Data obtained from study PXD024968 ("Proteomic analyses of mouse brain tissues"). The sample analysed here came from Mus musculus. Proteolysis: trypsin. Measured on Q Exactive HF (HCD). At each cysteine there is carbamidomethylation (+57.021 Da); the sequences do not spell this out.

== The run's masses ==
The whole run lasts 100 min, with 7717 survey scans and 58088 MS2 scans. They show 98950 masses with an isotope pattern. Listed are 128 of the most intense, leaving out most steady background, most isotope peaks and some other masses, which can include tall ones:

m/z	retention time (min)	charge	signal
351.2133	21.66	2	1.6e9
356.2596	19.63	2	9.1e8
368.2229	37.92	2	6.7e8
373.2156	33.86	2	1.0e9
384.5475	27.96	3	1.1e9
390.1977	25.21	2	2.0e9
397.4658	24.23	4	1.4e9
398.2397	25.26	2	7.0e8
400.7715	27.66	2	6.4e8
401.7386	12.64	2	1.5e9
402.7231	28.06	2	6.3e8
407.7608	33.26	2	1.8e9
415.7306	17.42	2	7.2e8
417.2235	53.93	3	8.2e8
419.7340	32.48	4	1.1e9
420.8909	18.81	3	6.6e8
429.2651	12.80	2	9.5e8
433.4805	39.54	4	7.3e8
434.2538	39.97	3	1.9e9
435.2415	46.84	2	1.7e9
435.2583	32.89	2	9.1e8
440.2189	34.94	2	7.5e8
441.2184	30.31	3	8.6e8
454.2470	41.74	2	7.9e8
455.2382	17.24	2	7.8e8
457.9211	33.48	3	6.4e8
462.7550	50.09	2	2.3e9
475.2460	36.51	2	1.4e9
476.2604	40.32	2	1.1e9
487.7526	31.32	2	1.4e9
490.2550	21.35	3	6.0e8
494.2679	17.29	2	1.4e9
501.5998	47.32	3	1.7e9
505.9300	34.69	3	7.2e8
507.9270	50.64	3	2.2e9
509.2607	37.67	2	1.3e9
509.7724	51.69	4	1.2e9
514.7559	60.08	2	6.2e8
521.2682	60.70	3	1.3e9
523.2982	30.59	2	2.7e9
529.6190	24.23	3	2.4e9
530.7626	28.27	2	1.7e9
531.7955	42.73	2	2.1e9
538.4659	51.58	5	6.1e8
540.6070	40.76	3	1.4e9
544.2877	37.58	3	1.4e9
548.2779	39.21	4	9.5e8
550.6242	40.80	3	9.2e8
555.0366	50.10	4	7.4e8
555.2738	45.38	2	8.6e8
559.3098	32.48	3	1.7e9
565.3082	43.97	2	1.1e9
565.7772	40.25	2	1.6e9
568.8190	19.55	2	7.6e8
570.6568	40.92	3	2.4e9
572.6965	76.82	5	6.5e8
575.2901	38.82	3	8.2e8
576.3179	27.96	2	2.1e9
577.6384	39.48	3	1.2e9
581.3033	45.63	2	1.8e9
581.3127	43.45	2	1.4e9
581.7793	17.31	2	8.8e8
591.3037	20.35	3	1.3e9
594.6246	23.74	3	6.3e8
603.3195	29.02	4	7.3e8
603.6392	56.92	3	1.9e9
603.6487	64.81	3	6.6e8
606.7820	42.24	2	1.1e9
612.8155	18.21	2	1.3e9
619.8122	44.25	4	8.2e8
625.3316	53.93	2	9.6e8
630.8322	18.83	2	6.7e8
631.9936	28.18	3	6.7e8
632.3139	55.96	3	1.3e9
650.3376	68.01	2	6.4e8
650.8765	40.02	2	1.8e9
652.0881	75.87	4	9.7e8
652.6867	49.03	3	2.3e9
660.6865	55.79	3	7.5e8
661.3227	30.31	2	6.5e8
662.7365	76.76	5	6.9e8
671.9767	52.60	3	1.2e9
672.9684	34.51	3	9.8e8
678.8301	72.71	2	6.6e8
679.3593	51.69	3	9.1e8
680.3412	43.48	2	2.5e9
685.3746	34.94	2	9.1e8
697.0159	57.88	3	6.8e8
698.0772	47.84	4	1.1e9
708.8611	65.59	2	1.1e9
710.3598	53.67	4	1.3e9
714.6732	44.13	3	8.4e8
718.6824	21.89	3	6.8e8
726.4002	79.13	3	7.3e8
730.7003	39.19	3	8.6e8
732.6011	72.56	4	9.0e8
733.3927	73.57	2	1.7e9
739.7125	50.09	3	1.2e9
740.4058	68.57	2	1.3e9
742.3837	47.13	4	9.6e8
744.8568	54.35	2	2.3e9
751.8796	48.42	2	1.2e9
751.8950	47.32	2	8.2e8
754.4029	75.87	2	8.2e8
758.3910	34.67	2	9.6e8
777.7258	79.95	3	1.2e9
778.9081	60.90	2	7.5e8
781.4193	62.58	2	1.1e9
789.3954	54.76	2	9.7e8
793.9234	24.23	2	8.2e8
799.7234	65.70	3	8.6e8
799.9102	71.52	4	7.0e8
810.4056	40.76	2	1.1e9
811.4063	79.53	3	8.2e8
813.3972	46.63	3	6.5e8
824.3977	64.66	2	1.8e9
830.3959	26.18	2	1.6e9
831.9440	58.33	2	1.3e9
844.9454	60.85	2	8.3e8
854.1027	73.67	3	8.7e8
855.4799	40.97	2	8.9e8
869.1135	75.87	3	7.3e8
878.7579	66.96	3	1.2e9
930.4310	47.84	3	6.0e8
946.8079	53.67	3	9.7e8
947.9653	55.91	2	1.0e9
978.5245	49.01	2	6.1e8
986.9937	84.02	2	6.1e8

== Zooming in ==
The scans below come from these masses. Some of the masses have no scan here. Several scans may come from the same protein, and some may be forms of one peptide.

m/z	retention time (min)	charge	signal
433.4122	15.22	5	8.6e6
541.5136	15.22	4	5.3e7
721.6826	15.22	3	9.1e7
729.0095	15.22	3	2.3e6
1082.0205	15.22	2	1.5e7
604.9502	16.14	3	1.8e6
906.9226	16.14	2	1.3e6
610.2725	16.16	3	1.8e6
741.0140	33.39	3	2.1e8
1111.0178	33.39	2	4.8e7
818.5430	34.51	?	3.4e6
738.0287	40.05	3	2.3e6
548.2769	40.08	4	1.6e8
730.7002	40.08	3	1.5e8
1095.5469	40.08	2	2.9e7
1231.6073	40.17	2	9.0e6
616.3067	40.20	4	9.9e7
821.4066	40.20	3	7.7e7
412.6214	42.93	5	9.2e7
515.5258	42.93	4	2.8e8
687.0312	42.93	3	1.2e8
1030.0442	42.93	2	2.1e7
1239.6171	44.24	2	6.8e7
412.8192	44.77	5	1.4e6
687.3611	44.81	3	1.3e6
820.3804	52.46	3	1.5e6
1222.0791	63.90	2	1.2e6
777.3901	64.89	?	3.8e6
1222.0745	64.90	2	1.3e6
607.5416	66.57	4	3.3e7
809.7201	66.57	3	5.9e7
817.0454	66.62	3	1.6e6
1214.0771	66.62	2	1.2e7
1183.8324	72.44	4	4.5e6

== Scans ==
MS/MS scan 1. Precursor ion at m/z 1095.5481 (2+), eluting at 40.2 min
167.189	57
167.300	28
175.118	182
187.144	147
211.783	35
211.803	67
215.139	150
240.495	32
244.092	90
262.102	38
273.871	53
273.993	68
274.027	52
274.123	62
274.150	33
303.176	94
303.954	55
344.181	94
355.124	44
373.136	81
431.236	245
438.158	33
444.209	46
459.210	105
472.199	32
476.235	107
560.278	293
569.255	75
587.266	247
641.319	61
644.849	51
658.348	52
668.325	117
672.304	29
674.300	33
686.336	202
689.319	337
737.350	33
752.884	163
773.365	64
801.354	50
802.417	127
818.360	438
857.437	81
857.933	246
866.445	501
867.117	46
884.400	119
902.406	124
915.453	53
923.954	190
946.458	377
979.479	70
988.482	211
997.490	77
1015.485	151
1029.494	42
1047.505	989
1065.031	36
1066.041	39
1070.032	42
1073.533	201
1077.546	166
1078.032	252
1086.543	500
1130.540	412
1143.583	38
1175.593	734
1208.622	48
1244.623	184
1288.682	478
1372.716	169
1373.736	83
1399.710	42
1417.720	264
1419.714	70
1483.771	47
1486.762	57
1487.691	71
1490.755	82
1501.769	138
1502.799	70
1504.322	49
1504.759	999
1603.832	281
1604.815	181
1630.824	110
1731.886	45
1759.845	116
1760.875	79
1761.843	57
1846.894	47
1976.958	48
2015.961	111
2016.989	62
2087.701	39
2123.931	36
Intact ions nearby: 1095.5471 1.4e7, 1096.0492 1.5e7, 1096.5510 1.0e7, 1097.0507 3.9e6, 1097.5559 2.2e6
Top candidate: TLEDQVSELKTKEEEQQR
Conf.: very strong
Lower-ranked matches: none
From: Myosin-1 (Myh1, Q5SX40)
Fragment matches: 175.118 [y1] | 187.144 [a2] | 215.139 [b2] | 244.092 [int(DQ)] | 303.176 [y2] | 344.181 [b3] | 355.124 [int(EDQ-H2O)] | 373.136 [int(EDQ)] | 431.236 [y3] | 444.209 [int(QVSE)] | 459.210 [b4] | 560.278 [y4] | 569.255 [b5-H2O] | 587.266 [b5] | 644.849 [y10^2] | 668.325 [b6-H2O] | 672.304 [y5-NH3] | 686.336 [b6] | 689.319 [y5] | 752.884 [y12^2] | 773.365 [b7] | 802.417 [y13^2] | 818.360 [y6] | 857.437 [y14-H2O^2] | 857.933 [y14-NH3^2] | 866.445 [y14^2] | 884.400 [b8-H2O] | 902.406 [b8] | 915.453 [y15-NH3^2] | 923.954 [y15^2] | 946.458 [y7] | 979.479 [y16-H2O^2] | 988.482 [y16^2] | 997.490 [b9-H2O] | 1015.485 [b9] | 1029.494 [y8-H2O] | 1047.505 [y8] | 1086.543 [precursor-H2O^2] | 1143.583 [b10] | 1175.593 [y9] | 1244.623 [b11] | 1288.682 [y10] | 1372.716 [b12] | 1399.710 [y11-H2O] | 1417.720 [y11] | 1483.771 [b13-H2O] | 1486.762 [y12-H2O] | 1501.769 [b13] | 1504.759 [y12] | 1603.832 [y13] | 1630.824 [b14] | 1731.886 [y14] | 1759.845 [b15] | 1846.894 [y15] | 2015.961 [b17]

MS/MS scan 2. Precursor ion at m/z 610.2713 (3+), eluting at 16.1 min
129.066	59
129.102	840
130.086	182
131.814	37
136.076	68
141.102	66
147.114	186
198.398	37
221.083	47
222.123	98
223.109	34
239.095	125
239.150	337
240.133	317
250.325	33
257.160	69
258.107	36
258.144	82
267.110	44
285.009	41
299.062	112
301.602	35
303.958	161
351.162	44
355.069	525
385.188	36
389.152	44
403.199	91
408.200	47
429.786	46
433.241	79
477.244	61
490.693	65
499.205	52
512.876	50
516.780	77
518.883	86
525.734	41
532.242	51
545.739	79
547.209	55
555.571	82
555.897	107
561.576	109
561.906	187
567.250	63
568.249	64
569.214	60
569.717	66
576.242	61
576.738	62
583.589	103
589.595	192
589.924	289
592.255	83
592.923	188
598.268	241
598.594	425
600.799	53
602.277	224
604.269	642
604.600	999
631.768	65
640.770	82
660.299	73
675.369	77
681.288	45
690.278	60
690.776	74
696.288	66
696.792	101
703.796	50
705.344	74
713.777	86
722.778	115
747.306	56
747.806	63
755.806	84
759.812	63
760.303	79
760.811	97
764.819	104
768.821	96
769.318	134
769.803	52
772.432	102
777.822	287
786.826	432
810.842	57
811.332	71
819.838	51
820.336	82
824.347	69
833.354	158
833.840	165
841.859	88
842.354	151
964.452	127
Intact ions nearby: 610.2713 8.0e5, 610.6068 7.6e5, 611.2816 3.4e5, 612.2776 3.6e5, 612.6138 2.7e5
Top candidate: QKYEETHAELEASQK + a calcium ion in place of two protons (+37.947 Da) (site open)
Conf.: strong
Lower-ranked matches: none
From: Myosin-1 (Myh1, Q5SX40) (or a close relative)
Fragment matches: 129.102 [y1-H2O] | 130.086 [y1-NH3] | 136.076 [imm(Y)] | 147.114 [y1] | 239.150 [b2-H2O] | 240.133 [b2-NH3] | 257.160 [b2] | 258.144 [y2-NH3] | 403.199 [b3-NH3] | 433.241 [y4] | 525.734 [y9^2] | 532.242 [b4-NH3] | 567.250 [y10-H2O^2] | 569.214 [b9-NH3^2] | 569.717 [b9-NH3^2 isotope] | 604.269 [precursor-H2O^3] | 604.600 [precursor-NH3^3] | 631.768 [y11-H2O^2] | 640.770 [y11^2] | 660.299 [b5-H2O] | 675.369 [y6] | 690.278 [b11-NH3^2] | 690.776 [b11-NH3^2 isotope] | 696.288 [y12-H2O^2] | 696.792 [y12-NH3^2] | 768.821 [b13-H2O^2] | 769.318 [b13-NH3^2] | 777.822 [b13^2] | 786.826 [y13^2] | 824.347 [y7-H2O] | 833.354 [b14-NH3^2] | 841.859 [b14^2] | 842.354 [y7]

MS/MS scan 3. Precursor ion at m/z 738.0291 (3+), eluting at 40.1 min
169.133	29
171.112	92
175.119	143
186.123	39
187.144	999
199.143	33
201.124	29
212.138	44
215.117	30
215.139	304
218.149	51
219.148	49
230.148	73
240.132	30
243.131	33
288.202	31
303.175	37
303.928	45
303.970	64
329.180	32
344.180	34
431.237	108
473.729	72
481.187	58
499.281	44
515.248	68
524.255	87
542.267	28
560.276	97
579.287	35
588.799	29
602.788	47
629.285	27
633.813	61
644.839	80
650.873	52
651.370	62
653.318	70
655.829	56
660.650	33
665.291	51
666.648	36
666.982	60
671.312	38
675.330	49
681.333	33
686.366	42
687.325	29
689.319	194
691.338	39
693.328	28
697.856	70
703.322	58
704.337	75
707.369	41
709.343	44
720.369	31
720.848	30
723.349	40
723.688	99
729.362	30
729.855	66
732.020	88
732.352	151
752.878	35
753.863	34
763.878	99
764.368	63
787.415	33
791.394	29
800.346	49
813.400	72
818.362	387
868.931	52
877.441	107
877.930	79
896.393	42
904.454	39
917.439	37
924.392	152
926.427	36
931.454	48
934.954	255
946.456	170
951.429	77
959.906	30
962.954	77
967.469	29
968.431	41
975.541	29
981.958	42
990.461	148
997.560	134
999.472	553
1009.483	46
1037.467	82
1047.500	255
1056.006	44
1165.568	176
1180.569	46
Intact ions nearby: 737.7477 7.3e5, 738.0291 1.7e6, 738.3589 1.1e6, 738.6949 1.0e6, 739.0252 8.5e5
Compared with scan 1, the neutral mass is about 21.98 Da heavier. Shared peaks include that scan's y2, y3, y4, y5, y6, y7, y8 and y10^2. Moved by the same mass, divided by the ion's charge: that scan's b8 to 924.392, b9 to 1037.467, b10 to 1165.568, y12^2 to 763.878, y13^2 to 813.400.
Top candidate: TLEDQVSELKTKEEEQQR with a sodium ion in place of a proton (+21.982 Da) (unlocalised)
Conf.: strong
Lower-ranked matches: none
From: Myosin-1 (Myh1, Q5SX40)
Fragment matches: 175.119 [y1] | 187.144 [a2] | 212.138 [int(KT-H2O)] | 215.139 [b2] | 230.148 [int(KT)] | 243.131 [int(LE)] | 303.175 [y2] | 344.180 [b3] | 431.237 [y3] | 473.729 [y7^2] | 515.248 [y8-H2O^2] | 524.255 [y8^2] | 542.267 [y4-H2O] | 560.276 [y4] | 633.813 [b11^2] | 644.839 [y10^2] | 666.648 [y16^3] | 666.982 [y16^3 isotope] | 671.312 [y5-H2O] | 689.319 [y5] | 697.856 [b12^2] | 720.369 [y11^2] | 732.020 [precursor-H2O^3] | 732.352 [precursor-NH3^3] | 753.863 [b13-NH3^2] | 763.878 [y12^2] | 800.346 [y6-H2O] | 813.400 [y13^2] | 818.362 [y6] | 868.931 [y14-NH3^2] | 877.441 [y14^2] | 896.393 [a8] | 924.392 [b8] | 926.427 [y15-NH3^2] | 934.954 [y15^2] | 946.456 [y7] | 990.461 [y16-H2O^2] | 999.472 [y16^2] | 1009.483 [a9] | 1037.467 [b9] | 1047.500 [y8] | 1056.006 [y17^2] | 1165.568 [b10]

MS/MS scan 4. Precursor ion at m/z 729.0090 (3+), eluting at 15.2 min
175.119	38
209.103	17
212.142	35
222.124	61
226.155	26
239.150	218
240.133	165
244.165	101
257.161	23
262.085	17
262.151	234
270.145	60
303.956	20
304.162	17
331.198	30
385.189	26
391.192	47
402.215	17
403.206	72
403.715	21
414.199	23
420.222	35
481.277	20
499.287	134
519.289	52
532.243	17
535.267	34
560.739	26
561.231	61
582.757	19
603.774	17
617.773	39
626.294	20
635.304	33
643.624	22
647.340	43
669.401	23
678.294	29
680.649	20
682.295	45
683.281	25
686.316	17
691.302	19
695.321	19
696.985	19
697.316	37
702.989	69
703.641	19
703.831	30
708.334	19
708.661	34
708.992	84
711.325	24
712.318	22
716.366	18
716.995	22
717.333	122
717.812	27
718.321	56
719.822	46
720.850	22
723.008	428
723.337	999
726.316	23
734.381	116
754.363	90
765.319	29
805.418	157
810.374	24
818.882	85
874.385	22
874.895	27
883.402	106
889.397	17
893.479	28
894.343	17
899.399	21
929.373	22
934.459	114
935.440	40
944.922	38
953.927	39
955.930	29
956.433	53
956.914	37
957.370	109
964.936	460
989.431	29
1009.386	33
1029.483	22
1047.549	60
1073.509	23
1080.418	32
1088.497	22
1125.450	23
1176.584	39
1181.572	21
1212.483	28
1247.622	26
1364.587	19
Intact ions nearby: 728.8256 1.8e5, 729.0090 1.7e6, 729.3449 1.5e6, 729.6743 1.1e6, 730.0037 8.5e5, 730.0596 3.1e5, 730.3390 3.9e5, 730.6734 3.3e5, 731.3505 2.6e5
Top candidate: unknown

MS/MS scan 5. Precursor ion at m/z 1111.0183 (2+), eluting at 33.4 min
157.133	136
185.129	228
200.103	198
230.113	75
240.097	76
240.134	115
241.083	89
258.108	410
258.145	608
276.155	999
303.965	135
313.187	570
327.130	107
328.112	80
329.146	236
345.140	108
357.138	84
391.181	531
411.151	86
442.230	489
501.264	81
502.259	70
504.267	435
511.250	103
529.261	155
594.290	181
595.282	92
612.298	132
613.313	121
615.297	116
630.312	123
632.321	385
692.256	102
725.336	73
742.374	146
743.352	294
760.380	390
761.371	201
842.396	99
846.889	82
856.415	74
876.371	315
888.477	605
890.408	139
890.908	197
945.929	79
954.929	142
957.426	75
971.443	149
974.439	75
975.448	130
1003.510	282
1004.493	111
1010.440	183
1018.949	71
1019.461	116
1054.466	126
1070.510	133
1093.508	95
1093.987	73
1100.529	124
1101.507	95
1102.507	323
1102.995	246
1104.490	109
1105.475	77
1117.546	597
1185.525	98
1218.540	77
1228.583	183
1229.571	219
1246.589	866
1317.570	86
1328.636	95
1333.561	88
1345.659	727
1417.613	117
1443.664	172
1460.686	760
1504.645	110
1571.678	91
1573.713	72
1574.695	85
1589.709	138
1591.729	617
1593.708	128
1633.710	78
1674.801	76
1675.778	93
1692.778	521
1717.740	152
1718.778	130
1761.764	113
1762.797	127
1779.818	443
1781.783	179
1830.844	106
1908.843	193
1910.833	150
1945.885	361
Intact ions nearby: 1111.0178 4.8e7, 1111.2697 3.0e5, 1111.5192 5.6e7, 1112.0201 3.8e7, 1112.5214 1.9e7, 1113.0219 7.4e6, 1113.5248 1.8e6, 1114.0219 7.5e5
Top candidate: LAQESTMDVENDKQQLDEK
Conf.: very strong
Lower-ranked matches: none
From: Myosin-1 (Myh1, Q5SX40)
Fragment matches: 157.133 [a2] | 185.129 [b2] | 200.103 [int(AQ)] | 230.113 [int(QE-CO)] | 240.097 [int(QE-H2O)] | 258.108 [int(QE)] | 258.145 [y2-H2O] | 276.155 [y2] | 313.187 [b3] | 327.130 [int(QES-H2O)] | 329.146 [int(AQE)] | 345.140 [int(QES)] | 391.181 [y3] | 442.230 [b4] | 501.264 [a5] | 504.267 [y4] | 511.250 [b5-H2O] | 529.261 [b5] | 612.298 [b6-H2O] | 615.297 [y5-NH3] | 630.312 [b6] | 632.321 [y5] | 742.374 [y6-H2O] | 743.352 [b7-H2O] | 760.380 [y6] | 846.889 [y14^2] | 876.371 [b8] | 888.477 [y7] | 890.408 [y15^2] | 890.908 [y15^2 isotope] | 945.929 [y16-H2O^2] | 954.929 [y16^2] | 957.426 [b9-H2O] | 975.448 [b9] | 1003.510 [y8] | 1010.440 [y17-NH3^2] | 1018.949 [y17^2] | 1054.466 [y18^2] | 1100.529 [y9-NH3] | 1102.507 [precursor-NH3^2] | 1104.490 [b10] | 1117.546 [y9] | 1218.540 [b11] | 1228.583 [y10-H2O] | 1229.571 [y10-NH3] | 1246.589 [y10] | 1328.636 [y11-NH3] | 1333.561 [b12] | 1345.659 [y11] | 1443.664 [b13-H2O] | 1460.686 [y12] | 1571.678 [b14-H2O] | 1573.713 [y13-H2O] | 1574.695 [y13-NH3] | 1589.709 [b14] | 1591.729 [y13] | 1692.778 [y14] | 1717.740 [b15] | 1762.797 [y15-NH3] | 1779.818 [y15] | 1830.844 [b16] | 1908.843 [y16] | 1945.885 [b17]

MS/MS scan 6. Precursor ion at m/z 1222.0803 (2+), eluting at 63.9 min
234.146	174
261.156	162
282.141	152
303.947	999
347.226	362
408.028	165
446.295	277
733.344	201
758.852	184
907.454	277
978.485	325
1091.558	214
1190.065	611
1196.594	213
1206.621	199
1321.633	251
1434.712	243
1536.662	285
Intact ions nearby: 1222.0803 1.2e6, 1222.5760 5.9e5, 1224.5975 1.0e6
Top candidate: EKSEMKM[+15.9949]EIDDLASNMEVISK
Conf.: weak
Lower-ranked matches: EKSEM[+15.9949]KMEIDDLASNMEVISK (weak)
The fragments leave the site open.
From: Myosin-1 (Myh1, Q5SX40)
Fragment matches, taking the likeliest candidate: 234.146 [y2] | 347.226 [y3] | 446.295 [y4] | 733.344 [b6] | 907.454 [y8] | 978.485 [y9] | 1091.558 [y10] | 1190.065 [precursor-CH4SO^2] | 1206.621 [y11] | 1321.633 [y12] | 1434.712 [y13] | 1536.662 [b13]

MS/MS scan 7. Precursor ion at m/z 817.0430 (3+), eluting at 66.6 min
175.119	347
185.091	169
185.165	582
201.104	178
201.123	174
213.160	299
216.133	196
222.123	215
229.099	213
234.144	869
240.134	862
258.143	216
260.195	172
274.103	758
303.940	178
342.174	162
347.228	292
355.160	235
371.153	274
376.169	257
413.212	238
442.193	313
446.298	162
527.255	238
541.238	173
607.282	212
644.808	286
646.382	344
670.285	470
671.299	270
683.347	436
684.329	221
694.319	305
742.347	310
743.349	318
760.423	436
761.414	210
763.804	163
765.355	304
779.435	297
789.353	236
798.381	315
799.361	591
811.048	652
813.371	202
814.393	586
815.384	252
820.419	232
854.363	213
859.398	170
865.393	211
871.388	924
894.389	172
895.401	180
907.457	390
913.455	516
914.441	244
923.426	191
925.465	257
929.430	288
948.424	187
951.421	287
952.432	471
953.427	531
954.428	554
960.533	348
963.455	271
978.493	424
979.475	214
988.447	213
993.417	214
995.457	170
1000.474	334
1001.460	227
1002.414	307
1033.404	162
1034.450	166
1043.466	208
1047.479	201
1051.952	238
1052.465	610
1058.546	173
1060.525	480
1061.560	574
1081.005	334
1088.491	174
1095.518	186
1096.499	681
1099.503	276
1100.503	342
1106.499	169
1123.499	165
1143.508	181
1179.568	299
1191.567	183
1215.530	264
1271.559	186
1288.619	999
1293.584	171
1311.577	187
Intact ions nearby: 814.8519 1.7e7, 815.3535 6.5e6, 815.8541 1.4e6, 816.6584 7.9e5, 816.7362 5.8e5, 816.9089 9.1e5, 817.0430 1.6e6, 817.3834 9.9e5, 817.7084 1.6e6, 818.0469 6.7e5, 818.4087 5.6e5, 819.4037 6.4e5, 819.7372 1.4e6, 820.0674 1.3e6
Top candidate: EKSEMKMEIDDLASNMEVISK with a sodium ion in place of a proton (+21.982 Da) (unlocalised)
Conf.: weak
Lower-ranked matches: none
From: Myosin-1 (Myh1, Q5SX40), if the peptide is right
Fragment matches: 216.133 [y2-H2O] | 229.099 [b4-NH3^2] | 234.144 [y2] | 240.134 [b2-H2O] | 258.143 [b2] | 347.228 [y3] | 446.298 [y4] | 811.048 [precursor-H2O^3] | 914.441 [y16-NH3^2] | 929.430 [y8] | 988.447 [y17^2] | 993.417 [b17-H2O^2] | 1000.474 [y9] | 1002.414 [b17^2] | 1051.952 [b18^2] | 1088.491 [b9-H2O] | 1096.499 [y19^2] | 1099.503 [b19-H2O^2] | 1143.508 [b20-NH3^2]

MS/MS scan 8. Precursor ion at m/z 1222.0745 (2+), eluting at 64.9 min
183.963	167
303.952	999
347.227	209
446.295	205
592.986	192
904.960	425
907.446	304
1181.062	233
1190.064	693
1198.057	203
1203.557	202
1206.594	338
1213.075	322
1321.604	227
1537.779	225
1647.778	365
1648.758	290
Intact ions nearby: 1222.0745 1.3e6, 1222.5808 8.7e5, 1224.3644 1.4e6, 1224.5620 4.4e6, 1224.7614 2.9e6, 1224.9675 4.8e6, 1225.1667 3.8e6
Top candidate: EKSEMKM[+15.9949]EIDDLASNMEVISK
Conf.: very weak
Lower-ranked matches: EKSEM[+15.9949]KMEIDDLASNMEVISK (very weak)
The fragments leave the site open.
From: Myosin-1 (Myh1, Q5SX40), if the peptide is right
Fragment matches, taking the likeliest candidate: 347.227 [y3] | 446.295 [y4] | 907.446 [y8] | 1206.594 [y11] | 1213.075 [precursor-H2O^2]

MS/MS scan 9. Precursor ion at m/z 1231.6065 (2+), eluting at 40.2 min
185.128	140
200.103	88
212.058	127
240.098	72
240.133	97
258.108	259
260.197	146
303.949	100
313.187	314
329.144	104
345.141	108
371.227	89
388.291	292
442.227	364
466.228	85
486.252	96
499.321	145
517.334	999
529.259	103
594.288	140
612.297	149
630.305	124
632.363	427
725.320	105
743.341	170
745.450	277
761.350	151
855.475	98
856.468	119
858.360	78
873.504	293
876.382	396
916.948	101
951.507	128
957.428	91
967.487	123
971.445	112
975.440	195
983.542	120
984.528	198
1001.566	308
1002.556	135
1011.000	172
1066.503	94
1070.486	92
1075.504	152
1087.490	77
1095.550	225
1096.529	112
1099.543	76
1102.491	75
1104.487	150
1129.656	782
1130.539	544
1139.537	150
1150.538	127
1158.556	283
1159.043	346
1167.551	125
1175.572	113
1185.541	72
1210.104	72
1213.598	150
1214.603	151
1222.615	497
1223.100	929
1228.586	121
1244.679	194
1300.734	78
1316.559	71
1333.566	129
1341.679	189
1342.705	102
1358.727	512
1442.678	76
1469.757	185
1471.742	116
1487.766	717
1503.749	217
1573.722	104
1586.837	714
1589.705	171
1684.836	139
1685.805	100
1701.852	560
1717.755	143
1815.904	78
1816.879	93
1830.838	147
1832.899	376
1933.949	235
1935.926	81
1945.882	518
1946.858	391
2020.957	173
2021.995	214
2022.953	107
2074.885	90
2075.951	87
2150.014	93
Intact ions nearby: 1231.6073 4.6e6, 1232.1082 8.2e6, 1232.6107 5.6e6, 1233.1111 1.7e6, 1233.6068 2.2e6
Against scan 5, this peptide measures about 241.18 Da heavier. The peaks in common include scan 5's b8, b9, b10, b12, b14, b15, b16 and b17. Shifted by that mass: that scan's y2 to 517.334 (y4 here), y3 to 632.363 (y5 here), y4 to 745.450 (y6 here), y5 to 873.504 (y7 here), y6 to 1001.566 (y8 here).
Top candidate: LAQESTMDVENDKQQLDEKLK
Conf.: very strong
Lower-ranked matches: none
From: Myosin-1 (Myh1, Q5SX40)
Fragment matches: 185.128 [b2] | 200.103 [int(AQ)] | 240.098 [int(QE-H2O)] | 258.108 [int(QE)] | 260.197 [y2] | 313.187 [b3] | 329.144 [int(AQE)] | 345.141 [int(QES)] | 371.227 [int(EKL)] | 388.291 [y3] | 442.227 [b4] | 486.252 [int(LDEK)] | 499.321 [y4-H2O] | 517.334 [y4] | 529.259 [b5] | 612.297 [b6-H2O] | 630.305 [b6] | 632.363 [y5] | 743.341 [b7-H2O] | 745.450 [y6] | 761.350 [b7] | 856.468 [y7-NH3] | 858.360 [b8-H2O] | 873.504 [y7] | 876.382 [b8] | 916.948 [y15^2] | 957.428 [b9-H2O] | 967.487 [y16^2] | 975.440 [b9] | 983.542 [y8-H2O] | 984.528 [y8-NH3] | 1001.566 [y8] | 1011.000 [y17^2] | 1066.503 [y18-H2O^2] | 1075.504 [y18^2] | 1104.487 [b10] | 1129.656 [y9] | 1130.539 [y19-H2O^2] | 1139.537 [y19^2] | 1158.556 [b20^2] | 1222.615 [precursor-H2O^2] | 1223.100 [precursor-NH3^2] | 1244.679 [y10] | 1333.566 [b12] | 1341.679 [y11-NH3] | 1358.727 [y11] | 1469.757 [y12-H2O] | 1487.766 [y12] | 1586.837 [y13] | 1589.705 [b14] | 1684.836 [y14-NH3] | 1701.852 [y14] | 1717.755 [b15] | 1815.904 [y15-NH3] | 1830.838 [b16] | 1832.899 [y15] | 1933.949 [y16] | 1945.882 [b17] | 2020.957 [y17] | 2074.885 [b18] | 2150.014 [y18]

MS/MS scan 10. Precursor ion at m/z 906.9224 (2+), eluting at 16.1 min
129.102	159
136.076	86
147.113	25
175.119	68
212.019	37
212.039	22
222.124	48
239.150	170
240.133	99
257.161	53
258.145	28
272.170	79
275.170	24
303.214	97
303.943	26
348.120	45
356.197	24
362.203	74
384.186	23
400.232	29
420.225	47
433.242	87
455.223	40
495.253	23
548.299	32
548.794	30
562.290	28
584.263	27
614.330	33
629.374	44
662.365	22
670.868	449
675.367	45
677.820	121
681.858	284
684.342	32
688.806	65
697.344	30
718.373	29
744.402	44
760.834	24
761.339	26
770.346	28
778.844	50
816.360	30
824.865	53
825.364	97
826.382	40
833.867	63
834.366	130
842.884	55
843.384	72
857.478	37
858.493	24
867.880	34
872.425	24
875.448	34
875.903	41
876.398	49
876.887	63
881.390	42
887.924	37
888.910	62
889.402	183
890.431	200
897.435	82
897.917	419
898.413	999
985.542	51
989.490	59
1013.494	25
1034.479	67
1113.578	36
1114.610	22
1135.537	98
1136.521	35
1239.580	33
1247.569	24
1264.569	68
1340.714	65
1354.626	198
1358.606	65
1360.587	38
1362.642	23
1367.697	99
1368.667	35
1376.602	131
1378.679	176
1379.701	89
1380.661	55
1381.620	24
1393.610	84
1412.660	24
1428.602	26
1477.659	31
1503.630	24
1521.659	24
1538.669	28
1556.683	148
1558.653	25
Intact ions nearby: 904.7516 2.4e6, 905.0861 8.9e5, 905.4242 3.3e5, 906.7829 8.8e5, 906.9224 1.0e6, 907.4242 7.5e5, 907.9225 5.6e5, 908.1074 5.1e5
Compared with scan 2, this peptide measures about 15.96 Da lighter. Recurring here: that scan's b2, y1, y4 and y6. Shifted by that mass, divided by the ion's charge: that scan's b14^2 to 833.867, y7 to 826.382, y13^2 to 778.844.
Top candidate: QKYEETHAELEASQK and a sodium ion in place of a proton (+21.982 Da), position not fixed by the fragments
Conf.: strong
Lower-ranked matches: none
From: Myosin-1 (Myh1, Q5SX40) (or a close relative)
Fragment matches: 129.102 [y1-H2O] | 136.076 [imm(Y)] | 147.113 [y1] | 239.150 [b2-H2O] | 240.133 [b2-NH3] | 257.161 [b2] | 258.145 [y2-NH3] | 275.170 [y2] | 362.203 [y3] | 420.225 [b3] | 433.242 [y4] | 562.290 [y5] | 675.367 [y6] | 688.806 [y12-NH3^2] | 760.834 [b13-H2O^2] | 761.339 [b6-H2O] | 770.346 [y13-NH3^2] | 778.844 [y13^2] | 824.865 [b14-H2O^2] | 825.364 [b14-NH3^2] | 826.382 [y7] | 833.867 [b14^2] | 834.366 [y14-NH3^2] | 842.884 [y14^2] | 843.384 [y14^2 isotope] | 897.435 [y8] | 897.917 [precursor-H2O^2] | 898.413 [precursor-NH3^2] | 1034.479 [y9] | 1135.537 [y10] | 1247.569 [y11-NH3] | 1264.569 [y11] | 1376.602 [y12-NH3] | 1393.610 [y12] | 1521.659 [b13-NH3] | 1538.669 [b13] | 1556.683 [y13]

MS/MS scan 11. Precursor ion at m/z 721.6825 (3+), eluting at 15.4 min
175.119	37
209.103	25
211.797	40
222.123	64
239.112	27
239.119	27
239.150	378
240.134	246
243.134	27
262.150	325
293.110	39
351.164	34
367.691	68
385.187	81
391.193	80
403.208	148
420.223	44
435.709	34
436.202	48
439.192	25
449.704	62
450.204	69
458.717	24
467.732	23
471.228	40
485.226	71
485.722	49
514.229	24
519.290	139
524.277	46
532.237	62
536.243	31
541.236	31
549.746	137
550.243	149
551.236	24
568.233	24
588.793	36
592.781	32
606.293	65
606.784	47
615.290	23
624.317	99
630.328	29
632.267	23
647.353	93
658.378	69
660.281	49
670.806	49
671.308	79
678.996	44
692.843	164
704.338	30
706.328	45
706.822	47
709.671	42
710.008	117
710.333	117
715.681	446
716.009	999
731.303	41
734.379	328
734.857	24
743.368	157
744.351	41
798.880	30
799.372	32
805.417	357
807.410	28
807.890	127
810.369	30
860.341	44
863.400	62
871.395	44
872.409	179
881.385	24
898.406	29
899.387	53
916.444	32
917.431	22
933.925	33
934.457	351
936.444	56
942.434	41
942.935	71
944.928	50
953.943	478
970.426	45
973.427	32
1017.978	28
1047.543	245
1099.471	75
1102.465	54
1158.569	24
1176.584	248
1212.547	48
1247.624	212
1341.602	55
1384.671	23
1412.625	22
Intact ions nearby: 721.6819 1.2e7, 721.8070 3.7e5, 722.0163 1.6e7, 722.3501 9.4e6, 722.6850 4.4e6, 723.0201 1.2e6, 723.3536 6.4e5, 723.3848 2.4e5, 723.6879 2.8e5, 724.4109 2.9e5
Relative to scan 2, this peptide measures about 334.23 Da heavier. Shifted by that mass, divided by the ion's charge: scan 2's y7 to 1176.584 (y10 here), y9^2 to 692.843 (y12^2 here), y11^2 to 807.890 (y14^2 here), y13^2 to 953.943 (y16^2 here).
Top candidate: QKYEETHAELEASQKESR
Conf.: very strong
Lower-ranked matches: none
From: Myosin-1 (Myh1, Q5SX40)
Fragment matches: 175.119 [y1] | 209.103 [int(HA)] | 239.112 [int(TH)] | 239.150 [b2-H2O] | 240.134 [b2-NH3] | 243.134 [int(EL)] | 262.150 [y2] | 367.691 [y6^2] | 391.193 [y3] | 403.208 [y7^2] | 420.223 [b3] | 439.192 [int(ETHA)] | 449.704 [b7-H2O^2] | 450.204 [b7-NH3^2] | 458.717 [b7^2] | 467.732 [y8^2] | 485.226 [b8-H2O^2] | 485.722 [b8-NH3^2] | 519.290 [y4] | 524.277 [y9^2] | 532.237 [b4-NH3] | 549.746 [b9-H2O^2] | 550.243 [b9-NH3^2] | 588.793 [y10^2] | 606.293 [b10-H2O^2] | 606.784 [b10-NH3^2] | 615.290 [b10^2] | 624.317 [y11^2] | 630.328 [y5-NH3] | 647.353 [y5] | 670.806 [b11-H2O^2] | 671.308 [b11-NH3^2] | 678.996 [y17^3] | 692.843 [y12^2] | 706.328 [b12-H2O^2] | 706.822 [b12-NH3^2] | 715.681 [precursor-H2O^3] | 716.009 [precursor-NH3^3] | 734.379 [y6] | 734.857 [y13-NH3^2] | 743.368 [y13^2] | 798.880 [y14-H2O^2] | 799.372 [y14-NH3^2] | 805.417 [y7] | 807.890 [y14^2] | 863.400 [y15-H2O^2] | 872.409 [y15^2] | 898.406 [b7-H2O] | 899.387 [b7-NH3] | 916.444 [y8-H2O] | 917.431 [y8-NH3] | 934.457 [y8] | 942.434 [b16-H2O^2] | 942.935 [b16-NH3^2] | 944.928 [y16-H2O^2] | 953.943 [y16^2] | 970.426 [b8-NH3] | 1017.978 [y17^2] | 1047.543 [y9] | 1099.471 [b9-NH3] | 1158.569 [y10-H2O] | 1176.584 [y10] | 1212.547 [b10-NH3] | 1247.624 [y11] | 1341.602 [b11-NH3] | 1384.671 [y12] | 1412.625 [b12-NH3]

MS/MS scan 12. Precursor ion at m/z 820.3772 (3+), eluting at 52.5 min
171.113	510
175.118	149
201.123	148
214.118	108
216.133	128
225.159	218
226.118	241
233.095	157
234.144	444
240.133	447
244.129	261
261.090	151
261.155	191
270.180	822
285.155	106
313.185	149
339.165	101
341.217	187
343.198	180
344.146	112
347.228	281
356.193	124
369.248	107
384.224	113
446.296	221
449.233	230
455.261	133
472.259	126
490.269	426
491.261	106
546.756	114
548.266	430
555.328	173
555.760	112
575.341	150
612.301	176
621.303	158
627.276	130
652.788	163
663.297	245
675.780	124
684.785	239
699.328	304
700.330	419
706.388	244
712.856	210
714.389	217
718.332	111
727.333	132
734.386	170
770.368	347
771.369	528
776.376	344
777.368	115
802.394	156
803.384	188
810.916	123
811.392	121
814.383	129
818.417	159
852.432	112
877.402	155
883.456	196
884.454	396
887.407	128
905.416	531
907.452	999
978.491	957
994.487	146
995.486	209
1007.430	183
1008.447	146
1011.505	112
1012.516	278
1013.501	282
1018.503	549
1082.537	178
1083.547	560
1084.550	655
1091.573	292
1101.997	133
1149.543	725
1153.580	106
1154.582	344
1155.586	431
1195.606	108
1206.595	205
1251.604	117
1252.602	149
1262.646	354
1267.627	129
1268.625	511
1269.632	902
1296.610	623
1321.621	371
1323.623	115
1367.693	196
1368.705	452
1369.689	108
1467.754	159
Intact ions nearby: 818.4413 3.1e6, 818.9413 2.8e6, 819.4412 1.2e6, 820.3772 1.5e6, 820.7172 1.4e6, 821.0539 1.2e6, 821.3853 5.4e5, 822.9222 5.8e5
Top candidate: EKSEM[+15.9949]KM[+15.9949]EIDDLASNMEVISK
Conf.: strong
Lower-ranked matches: none
From: Myosin-1 (Myh1, Q5SX40)
Fragment matches: 216.133 [y2-H2O] | 234.144 [y2] | 240.133 [b2-H2O] | 344.146 [int(IDD)] | 347.228 [y3] | 446.296 [y4] | 575.341 [y5] | 627.276 [b10^2] | 675.780 [b11-H2O^2] | 684.785 [b11^2] | 706.388 [y6] | 777.368 [y20^3] | 803.384 [y7-NH3] | 814.383 [precursor-H2O^3] | 907.452 [y8] | 978.491 [y9] | 1007.430 [b17^2] | 1091.573 [y10] | 1206.595 [y11] | 1321.621 [y12]
Likely co-fragmented peptide: VDKFMIELDGTENK (2+, m/z 819.90): 261.155 [y2] | 343.198 [b3] | 490.269 [b4] | 548.266 [y5] | 621.303 [b5] | 663.297 [y6] | 734.386 [b6] | 776.376 [y7] | 905.416 [y8] | 1018.503 [y9] | 1149.543 [y10] | 1296.610 [y11]

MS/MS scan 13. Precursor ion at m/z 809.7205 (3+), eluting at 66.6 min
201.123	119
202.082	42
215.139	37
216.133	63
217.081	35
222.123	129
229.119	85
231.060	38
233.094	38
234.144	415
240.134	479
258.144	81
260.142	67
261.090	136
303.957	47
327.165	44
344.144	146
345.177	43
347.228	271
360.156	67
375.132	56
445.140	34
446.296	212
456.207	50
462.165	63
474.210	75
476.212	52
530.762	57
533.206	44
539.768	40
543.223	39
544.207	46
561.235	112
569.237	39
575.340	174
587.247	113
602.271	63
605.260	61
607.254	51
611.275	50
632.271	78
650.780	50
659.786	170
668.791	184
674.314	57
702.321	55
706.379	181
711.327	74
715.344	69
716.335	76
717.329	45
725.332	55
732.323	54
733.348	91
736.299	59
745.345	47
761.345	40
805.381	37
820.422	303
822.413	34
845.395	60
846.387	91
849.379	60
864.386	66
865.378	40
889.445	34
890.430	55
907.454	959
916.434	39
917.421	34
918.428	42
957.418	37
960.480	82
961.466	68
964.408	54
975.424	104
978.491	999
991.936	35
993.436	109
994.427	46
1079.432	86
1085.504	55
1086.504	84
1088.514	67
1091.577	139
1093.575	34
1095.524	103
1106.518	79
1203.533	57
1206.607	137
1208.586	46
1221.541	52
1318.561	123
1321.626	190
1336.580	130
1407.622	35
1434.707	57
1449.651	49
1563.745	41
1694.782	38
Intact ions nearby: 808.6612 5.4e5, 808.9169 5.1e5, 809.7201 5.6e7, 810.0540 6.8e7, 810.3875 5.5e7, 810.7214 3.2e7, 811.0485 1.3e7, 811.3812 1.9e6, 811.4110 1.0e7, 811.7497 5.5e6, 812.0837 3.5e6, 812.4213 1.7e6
Compared with scan 12, the neutral mass is about 31.97 Da lighter. Shared peaks include that scan's y4, y5, y6, y8, y9, y10, y11 and y12. Shifted by that mass, divided by the ion's charge: that scan's b11^2 to 668.791.
Top candidate: EKSEMKMEIDDLASNMEVISK
Conf.: very strong
Lower-ranked matches: none
From: Myosin-1 (Myh1, Q5SX40)
Fragment matches: 201.123 [int(IS)] | 202.082 [int(SN)] | 215.139 [y4-NH3^2] | 216.133 [y2-H2O] | 217.081 [int(SE)] | 229.119 [int(ID)] | 231.060 [int(DD)] | 233.094 [int(EM-CO)] | 234.144 [y2] | 240.134 [b2-H2O] | 258.144 [b2] | 260.142 [int(MK)] | 261.090 [int(EM)] | 327.165 [b3-H2O] | 344.144 [int(IDD)] | 345.177 [b3] | 347.228 [y3] | 360.156 [int(MEV)] | 375.132 [int(NME)] | 446.296 [y4] | 456.207 [b4-H2O] | 462.165 [int(SNME)] | 575.340 [y5] | 587.247 [b5-H2O] | 602.271 [b10-H2O^2] | 605.260 [b5] | 611.275 [b10^2] | 659.786 [b11-H2O^2] | 668.791 [b11^2] | 706.379 [y6] | 715.344 [b6-H2O] | 716.335 [b6-NH3] | 725.332 [b12^2] | 733.348 [b6] | 820.422 [y7] | 846.387 [b7-H2O] | 864.386 [b7] | 889.445 [y8-H2O] | 890.430 [y8-NH3] | 907.454 [y8] | 960.480 [y9-H2O] | 961.466 [y9-NH3] | 975.424 [b8-H2O] | 978.491 [y9] | 993.436 [b8] | 1085.504 [y19^2] | 1088.514 [b9-H2O] | 1091.577 [y10] | 1106.518 [b9] | 1203.533 [b10-H2O] | 1206.607 [y11] | 1221.541 [b10] | 1318.561 [b11-H2O] | 1321.626 [y12] | 1336.580 [b11] | 1434.707 [y13] | 1449.651 [b12] | 1563.745 [y14] | 1694.782 [y15]

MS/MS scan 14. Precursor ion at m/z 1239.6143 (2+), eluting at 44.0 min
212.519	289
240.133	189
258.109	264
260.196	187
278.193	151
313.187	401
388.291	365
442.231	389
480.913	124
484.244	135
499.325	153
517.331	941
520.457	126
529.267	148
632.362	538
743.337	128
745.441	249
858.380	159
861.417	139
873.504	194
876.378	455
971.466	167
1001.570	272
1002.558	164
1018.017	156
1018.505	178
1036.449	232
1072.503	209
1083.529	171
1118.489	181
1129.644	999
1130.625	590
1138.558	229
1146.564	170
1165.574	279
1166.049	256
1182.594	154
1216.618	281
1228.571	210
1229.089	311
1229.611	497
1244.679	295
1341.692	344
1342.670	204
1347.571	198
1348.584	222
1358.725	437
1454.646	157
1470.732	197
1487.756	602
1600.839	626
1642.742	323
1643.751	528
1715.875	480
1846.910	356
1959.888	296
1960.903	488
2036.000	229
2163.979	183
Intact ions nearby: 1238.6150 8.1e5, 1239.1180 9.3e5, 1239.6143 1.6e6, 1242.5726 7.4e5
Against scan 9, the neutral mass is about 16.02 Da heavier. Shared peaks include scan 9's y5, y6, y7, y8, y9, y10, y11 and y12. Shifted by that mass, divided by the ion's charge: that scan's y18^2 to 1083.529.
Top candidate: LAQESTM[+15.9949]DVENDKQQLDEKLK
Conf.: strong
Lower-ranked matches: none
From: Myosin-1 (Myh1, Q5SX40)
Fragment matches: 258.109 [int(QE)] | 260.196 [y2] | 313.187 [b3] | 388.291 [y3] | 442.231 [b4] | 499.325 [y4-H2O] | 517.331 [y4] | 529.267 [b5] | 632.362 [y5] | 745.441 [y6] | 858.380 [b15-H2O^2] | 873.504 [y7] | 1001.570 [y8] | 1083.529 [y18^2] | 1129.644 [y9] | 1138.558 [y19-H2O^2] | 1244.679 [y10] | 1341.692 [y11-NH3] | 1358.725 [y11] | 1470.732 [y12-NH3] | 1487.756 [y12]

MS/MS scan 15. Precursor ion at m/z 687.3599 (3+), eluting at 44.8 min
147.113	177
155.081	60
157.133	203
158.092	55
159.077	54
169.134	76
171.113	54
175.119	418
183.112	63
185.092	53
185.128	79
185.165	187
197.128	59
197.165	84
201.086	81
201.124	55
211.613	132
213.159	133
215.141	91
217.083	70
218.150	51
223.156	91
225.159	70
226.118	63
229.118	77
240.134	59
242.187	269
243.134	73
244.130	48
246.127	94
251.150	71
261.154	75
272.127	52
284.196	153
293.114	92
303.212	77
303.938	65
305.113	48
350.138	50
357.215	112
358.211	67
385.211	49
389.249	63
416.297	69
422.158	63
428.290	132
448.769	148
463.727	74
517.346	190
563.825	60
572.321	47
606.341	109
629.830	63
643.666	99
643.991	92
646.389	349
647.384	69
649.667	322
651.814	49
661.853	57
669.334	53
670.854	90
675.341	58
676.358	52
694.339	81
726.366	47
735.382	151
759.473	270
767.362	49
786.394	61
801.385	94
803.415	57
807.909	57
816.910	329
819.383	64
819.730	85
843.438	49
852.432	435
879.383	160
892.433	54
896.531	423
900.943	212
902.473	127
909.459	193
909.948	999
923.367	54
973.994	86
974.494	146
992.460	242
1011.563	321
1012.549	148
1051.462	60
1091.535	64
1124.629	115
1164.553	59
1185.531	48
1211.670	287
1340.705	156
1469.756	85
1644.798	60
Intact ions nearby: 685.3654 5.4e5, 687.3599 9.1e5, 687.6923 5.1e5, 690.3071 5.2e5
Top candidate: IKN[+0.9840]AYEESLDHLETLKR
Conf.: very strong
Lower-ranked matches: none
From: Myosin-1 (Myh1, Q5SX40)
Fragment matches: 158.092 [y1-NH3] | 175.119 [y1] | 183.112 [int(SL-H2O)] | 197.128 [int(TL-H2O)] | 201.124 [int(SL)] | 215.141 [int(TL)] | 217.083 [int(ES)] | 223.156 [int(HL-CO)] | 225.159 [b2-NH3] | 229.118 [int(LD)] | 242.187 [b2] | 243.134 [int(LE)] | 244.130 [int(KN[+0.9840])] | 251.150 [int(HL)] | 293.114 [int(YE)] | 303.212 [y2] | 357.215 [b3] | 416.297 [y3] | 422.158 [int(YEE)] | 448.769 [y7^2] | 517.346 [y4] | 606.341 [y10^2] | 646.389 [y5] | 649.667 [y16^3] | 661.853 [y11-H2O^2] | 670.854 [y11^2] | 735.382 [y12^2] | 759.473 [y6] | 807.909 [y13-H2O^2] | 816.910 [y13^2] | 843.438 [y14-H2O^2] | 852.432 [y14^2] | 896.531 [y7] | 900.943 [y15-H2O^2] | 909.948 [y15^2] | 973.994 [y16^2] | 974.494 [y16^2 isotope] | 1011.563 [y8] | 1124.629 [y9] | 1164.553 [b10] | 1211.670 [y10] | 1340.705 [y11] | 1469.756 [y12]

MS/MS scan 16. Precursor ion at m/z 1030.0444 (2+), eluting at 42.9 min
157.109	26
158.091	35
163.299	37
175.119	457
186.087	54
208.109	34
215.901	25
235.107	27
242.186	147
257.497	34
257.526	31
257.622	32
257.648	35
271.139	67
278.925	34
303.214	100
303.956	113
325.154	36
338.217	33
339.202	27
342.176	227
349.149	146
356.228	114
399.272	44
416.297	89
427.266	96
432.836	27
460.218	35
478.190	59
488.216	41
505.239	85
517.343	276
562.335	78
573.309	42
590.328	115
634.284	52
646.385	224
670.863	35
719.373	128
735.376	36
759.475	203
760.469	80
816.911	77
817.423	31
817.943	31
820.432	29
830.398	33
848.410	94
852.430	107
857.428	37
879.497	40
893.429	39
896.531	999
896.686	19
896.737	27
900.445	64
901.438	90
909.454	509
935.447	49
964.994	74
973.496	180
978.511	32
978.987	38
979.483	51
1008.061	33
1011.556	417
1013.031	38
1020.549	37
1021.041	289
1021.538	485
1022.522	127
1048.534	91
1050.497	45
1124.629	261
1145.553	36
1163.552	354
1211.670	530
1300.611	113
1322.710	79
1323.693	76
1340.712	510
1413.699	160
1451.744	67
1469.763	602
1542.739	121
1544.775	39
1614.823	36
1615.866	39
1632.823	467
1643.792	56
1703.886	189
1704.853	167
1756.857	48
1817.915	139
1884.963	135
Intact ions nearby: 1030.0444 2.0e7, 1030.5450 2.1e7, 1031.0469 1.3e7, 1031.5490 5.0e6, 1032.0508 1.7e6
Against scan 15, this peptide measures about 0.98 Da lighter. Recurring here: that scan's y9, y10, y11, y11^2, y12, y12^2, y13^2 and y14^2. Moved by the same mass, divided by the ion's charge: that scan's b3 to 356.228, b10 to 1163.552, y15^2 to 909.454, y16^2 to 973.496.
Top candidate: IKNAYEESLDHLETLKR
Conf.: very strong
Lower-ranked matches: none
From: Myosin-1 (Myh1, Q5SX40)
Fragment matches: 157.109 [y1-H2O] | 158.091 [y1-NH3] | 175.119 [y1] | 186.087 [int(NA)] | 235.107 [int(AY)] | 242.186 [b2] | 303.214 [y2] | 338.217 [b3-H2O] | 339.202 [b3-NH3] | 349.149 [int(NAY)] | 356.228 [b3] | 399.272 [y3-NH3] | 416.297 [y3] | 427.266 [b4] | 478.190 [int(NAYE)] | 517.343 [y4] | 562.335 [a5] | 573.309 [b5-NH3] | 590.328 [b5] | 646.385 [y5] | 670.863 [y11^2] | 719.373 [b6] | 735.376 [y12^2] | 759.475 [y6] | 816.911 [y13^2] | 830.398 [b7-H2O] | 848.410 [b7] | 852.430 [y14^2] | 879.497 [y7-NH3] | 896.531 [y7] | 900.445 [y15-H2O^2] | 909.454 [y15^2] | 935.447 [b8] | 964.994 [y16-NH3^2] | 973.496 [y16^2] | 1011.556 [y8] | 1021.041 [precursor-H2O^2] | 1021.538 [precursor-NH3^2] | 1048.534 [b9] | 1124.629 [y9] | 1145.553 [b10-H2O] | 1163.552 [b10] | 1211.670 [y10] | 1300.611 [b11] | 1322.710 [y11-H2O] | 1323.693 [y11-NH3] | 1340.712 [y11] | 1413.699 [b12] | 1451.744 [y12-H2O] | 1469.763 [y12] | 1542.739 [b13] | 1614.823 [y13-H2O] | 1632.823 [y13] | 1643.792 [b14] | 1756.857 [b15] | 1817.915 [y15] | 1884.963 [b16]

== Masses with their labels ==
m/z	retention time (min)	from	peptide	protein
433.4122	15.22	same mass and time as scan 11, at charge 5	QKYEETHAELEASQKESR	Myh1
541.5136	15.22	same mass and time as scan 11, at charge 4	QKYEETHAELEASQKESR	Myh1
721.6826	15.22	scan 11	QKYEETHAELEASQKESR	Myh1
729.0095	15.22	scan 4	unassigned	-
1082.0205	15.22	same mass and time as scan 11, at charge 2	QKYEETHAELEASQKESR	Myh1
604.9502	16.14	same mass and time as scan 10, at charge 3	QKYEETHAELEASQK, carrying a sodium ion in place of a proton (+21.982 Da) at an undetermined site	Myh1 (or a close relative)
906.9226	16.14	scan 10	QKYEETHAELEASQK and a sodium ion in place of a proton (+21.982 Da), position not fixed by the fragments	Myh1 (or a close relative)
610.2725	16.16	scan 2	QKYEETHAELEASQK and a calcium ion in place of two protons (+37.947 Da), position not fixed by the fragments	Myh1 (or a close relative)
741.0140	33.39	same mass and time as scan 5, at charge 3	LAQESTMDVENDKQQLDEK	Myh1
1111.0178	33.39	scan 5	LAQESTMDVENDKQQLDEK	Myh1
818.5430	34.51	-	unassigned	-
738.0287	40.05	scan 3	TLEDQVSELKTKEEEQQR, carrying a sodium ion in place of a proton (+21.982 Da) at an undetermined site	Myh1
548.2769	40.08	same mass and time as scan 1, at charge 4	TLEDQVSELKTKEEEQQR	Myh1
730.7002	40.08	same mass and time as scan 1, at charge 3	TLEDQVSELKTKEEEQQR	Myh1
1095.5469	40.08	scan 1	TLEDQVSELKTKEEEQQR	Myh1
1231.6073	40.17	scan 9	LAQESTMDVENDKQQLDEKLK	Myh1
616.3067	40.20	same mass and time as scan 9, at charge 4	LAQESTMDVENDKQQLDEKLK	Myh1
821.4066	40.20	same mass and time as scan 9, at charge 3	LAQESTMDVENDKQQLDEKLK	Myh1
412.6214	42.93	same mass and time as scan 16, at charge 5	IKNAYEESLDHLETLKR	Myh1
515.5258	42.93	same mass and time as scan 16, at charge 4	IKNAYEESLDHLETLKR	Myh1
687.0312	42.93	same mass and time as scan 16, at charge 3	IKNAYEESLDHLETLKR	Myh1
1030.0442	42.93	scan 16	IKNAYEESLDHLETLKR	Myh1
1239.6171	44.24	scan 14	LAQESTM[+15.9949]DVENDKQQLDEKLK	Myh1
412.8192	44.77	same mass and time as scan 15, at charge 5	IKN[+0.9840]AYEESLDHLETLKR	Myh1
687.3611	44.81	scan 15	IKN[+0.9840]AYEESLDHLETLKR	Myh1
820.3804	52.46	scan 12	EKSEM[+15.9949]KM[+15.9949]EIDDLASNMEVISK	Myh1
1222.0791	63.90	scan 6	EKSEMKM[+15.9949]EIDDLASNMEVISK (site uncertain)	Myh1
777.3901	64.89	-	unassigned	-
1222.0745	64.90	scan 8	EKSEMKM[+15.9949]EIDDLASNMEVISK (only a guess)	Myh1, if the peptide is right
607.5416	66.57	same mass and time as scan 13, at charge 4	EKSEMKMEIDDLASNMEVISK	Myh1
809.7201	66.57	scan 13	EKSEMKMEIDDLASNMEVISK	Myh1
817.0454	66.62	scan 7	EKSEMKMEIDDLASNMEVISK + a sodium ion in place of a proton (+21.982 Da) (site open) (only a guess)	Myh1, if the peptide is right
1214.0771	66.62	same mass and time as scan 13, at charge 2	EKSEMKMEIDDLASNMEVISK	Myh1
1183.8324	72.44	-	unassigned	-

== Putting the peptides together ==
- Scans 1, 2, 3, 5, 6, 9, 10, 11, 12, 13, 14, 15 and 16: 7 peptides of Myosin-1 (Myh1, Q5SX40). These scans cover residues 1068-1088, 1227-1247, 1258-1275, 1465-1482 and 1491-1507 of its 1942 residues. 1 of the peptides could also come from a close relative. Scans 7 and 8 may belong here too.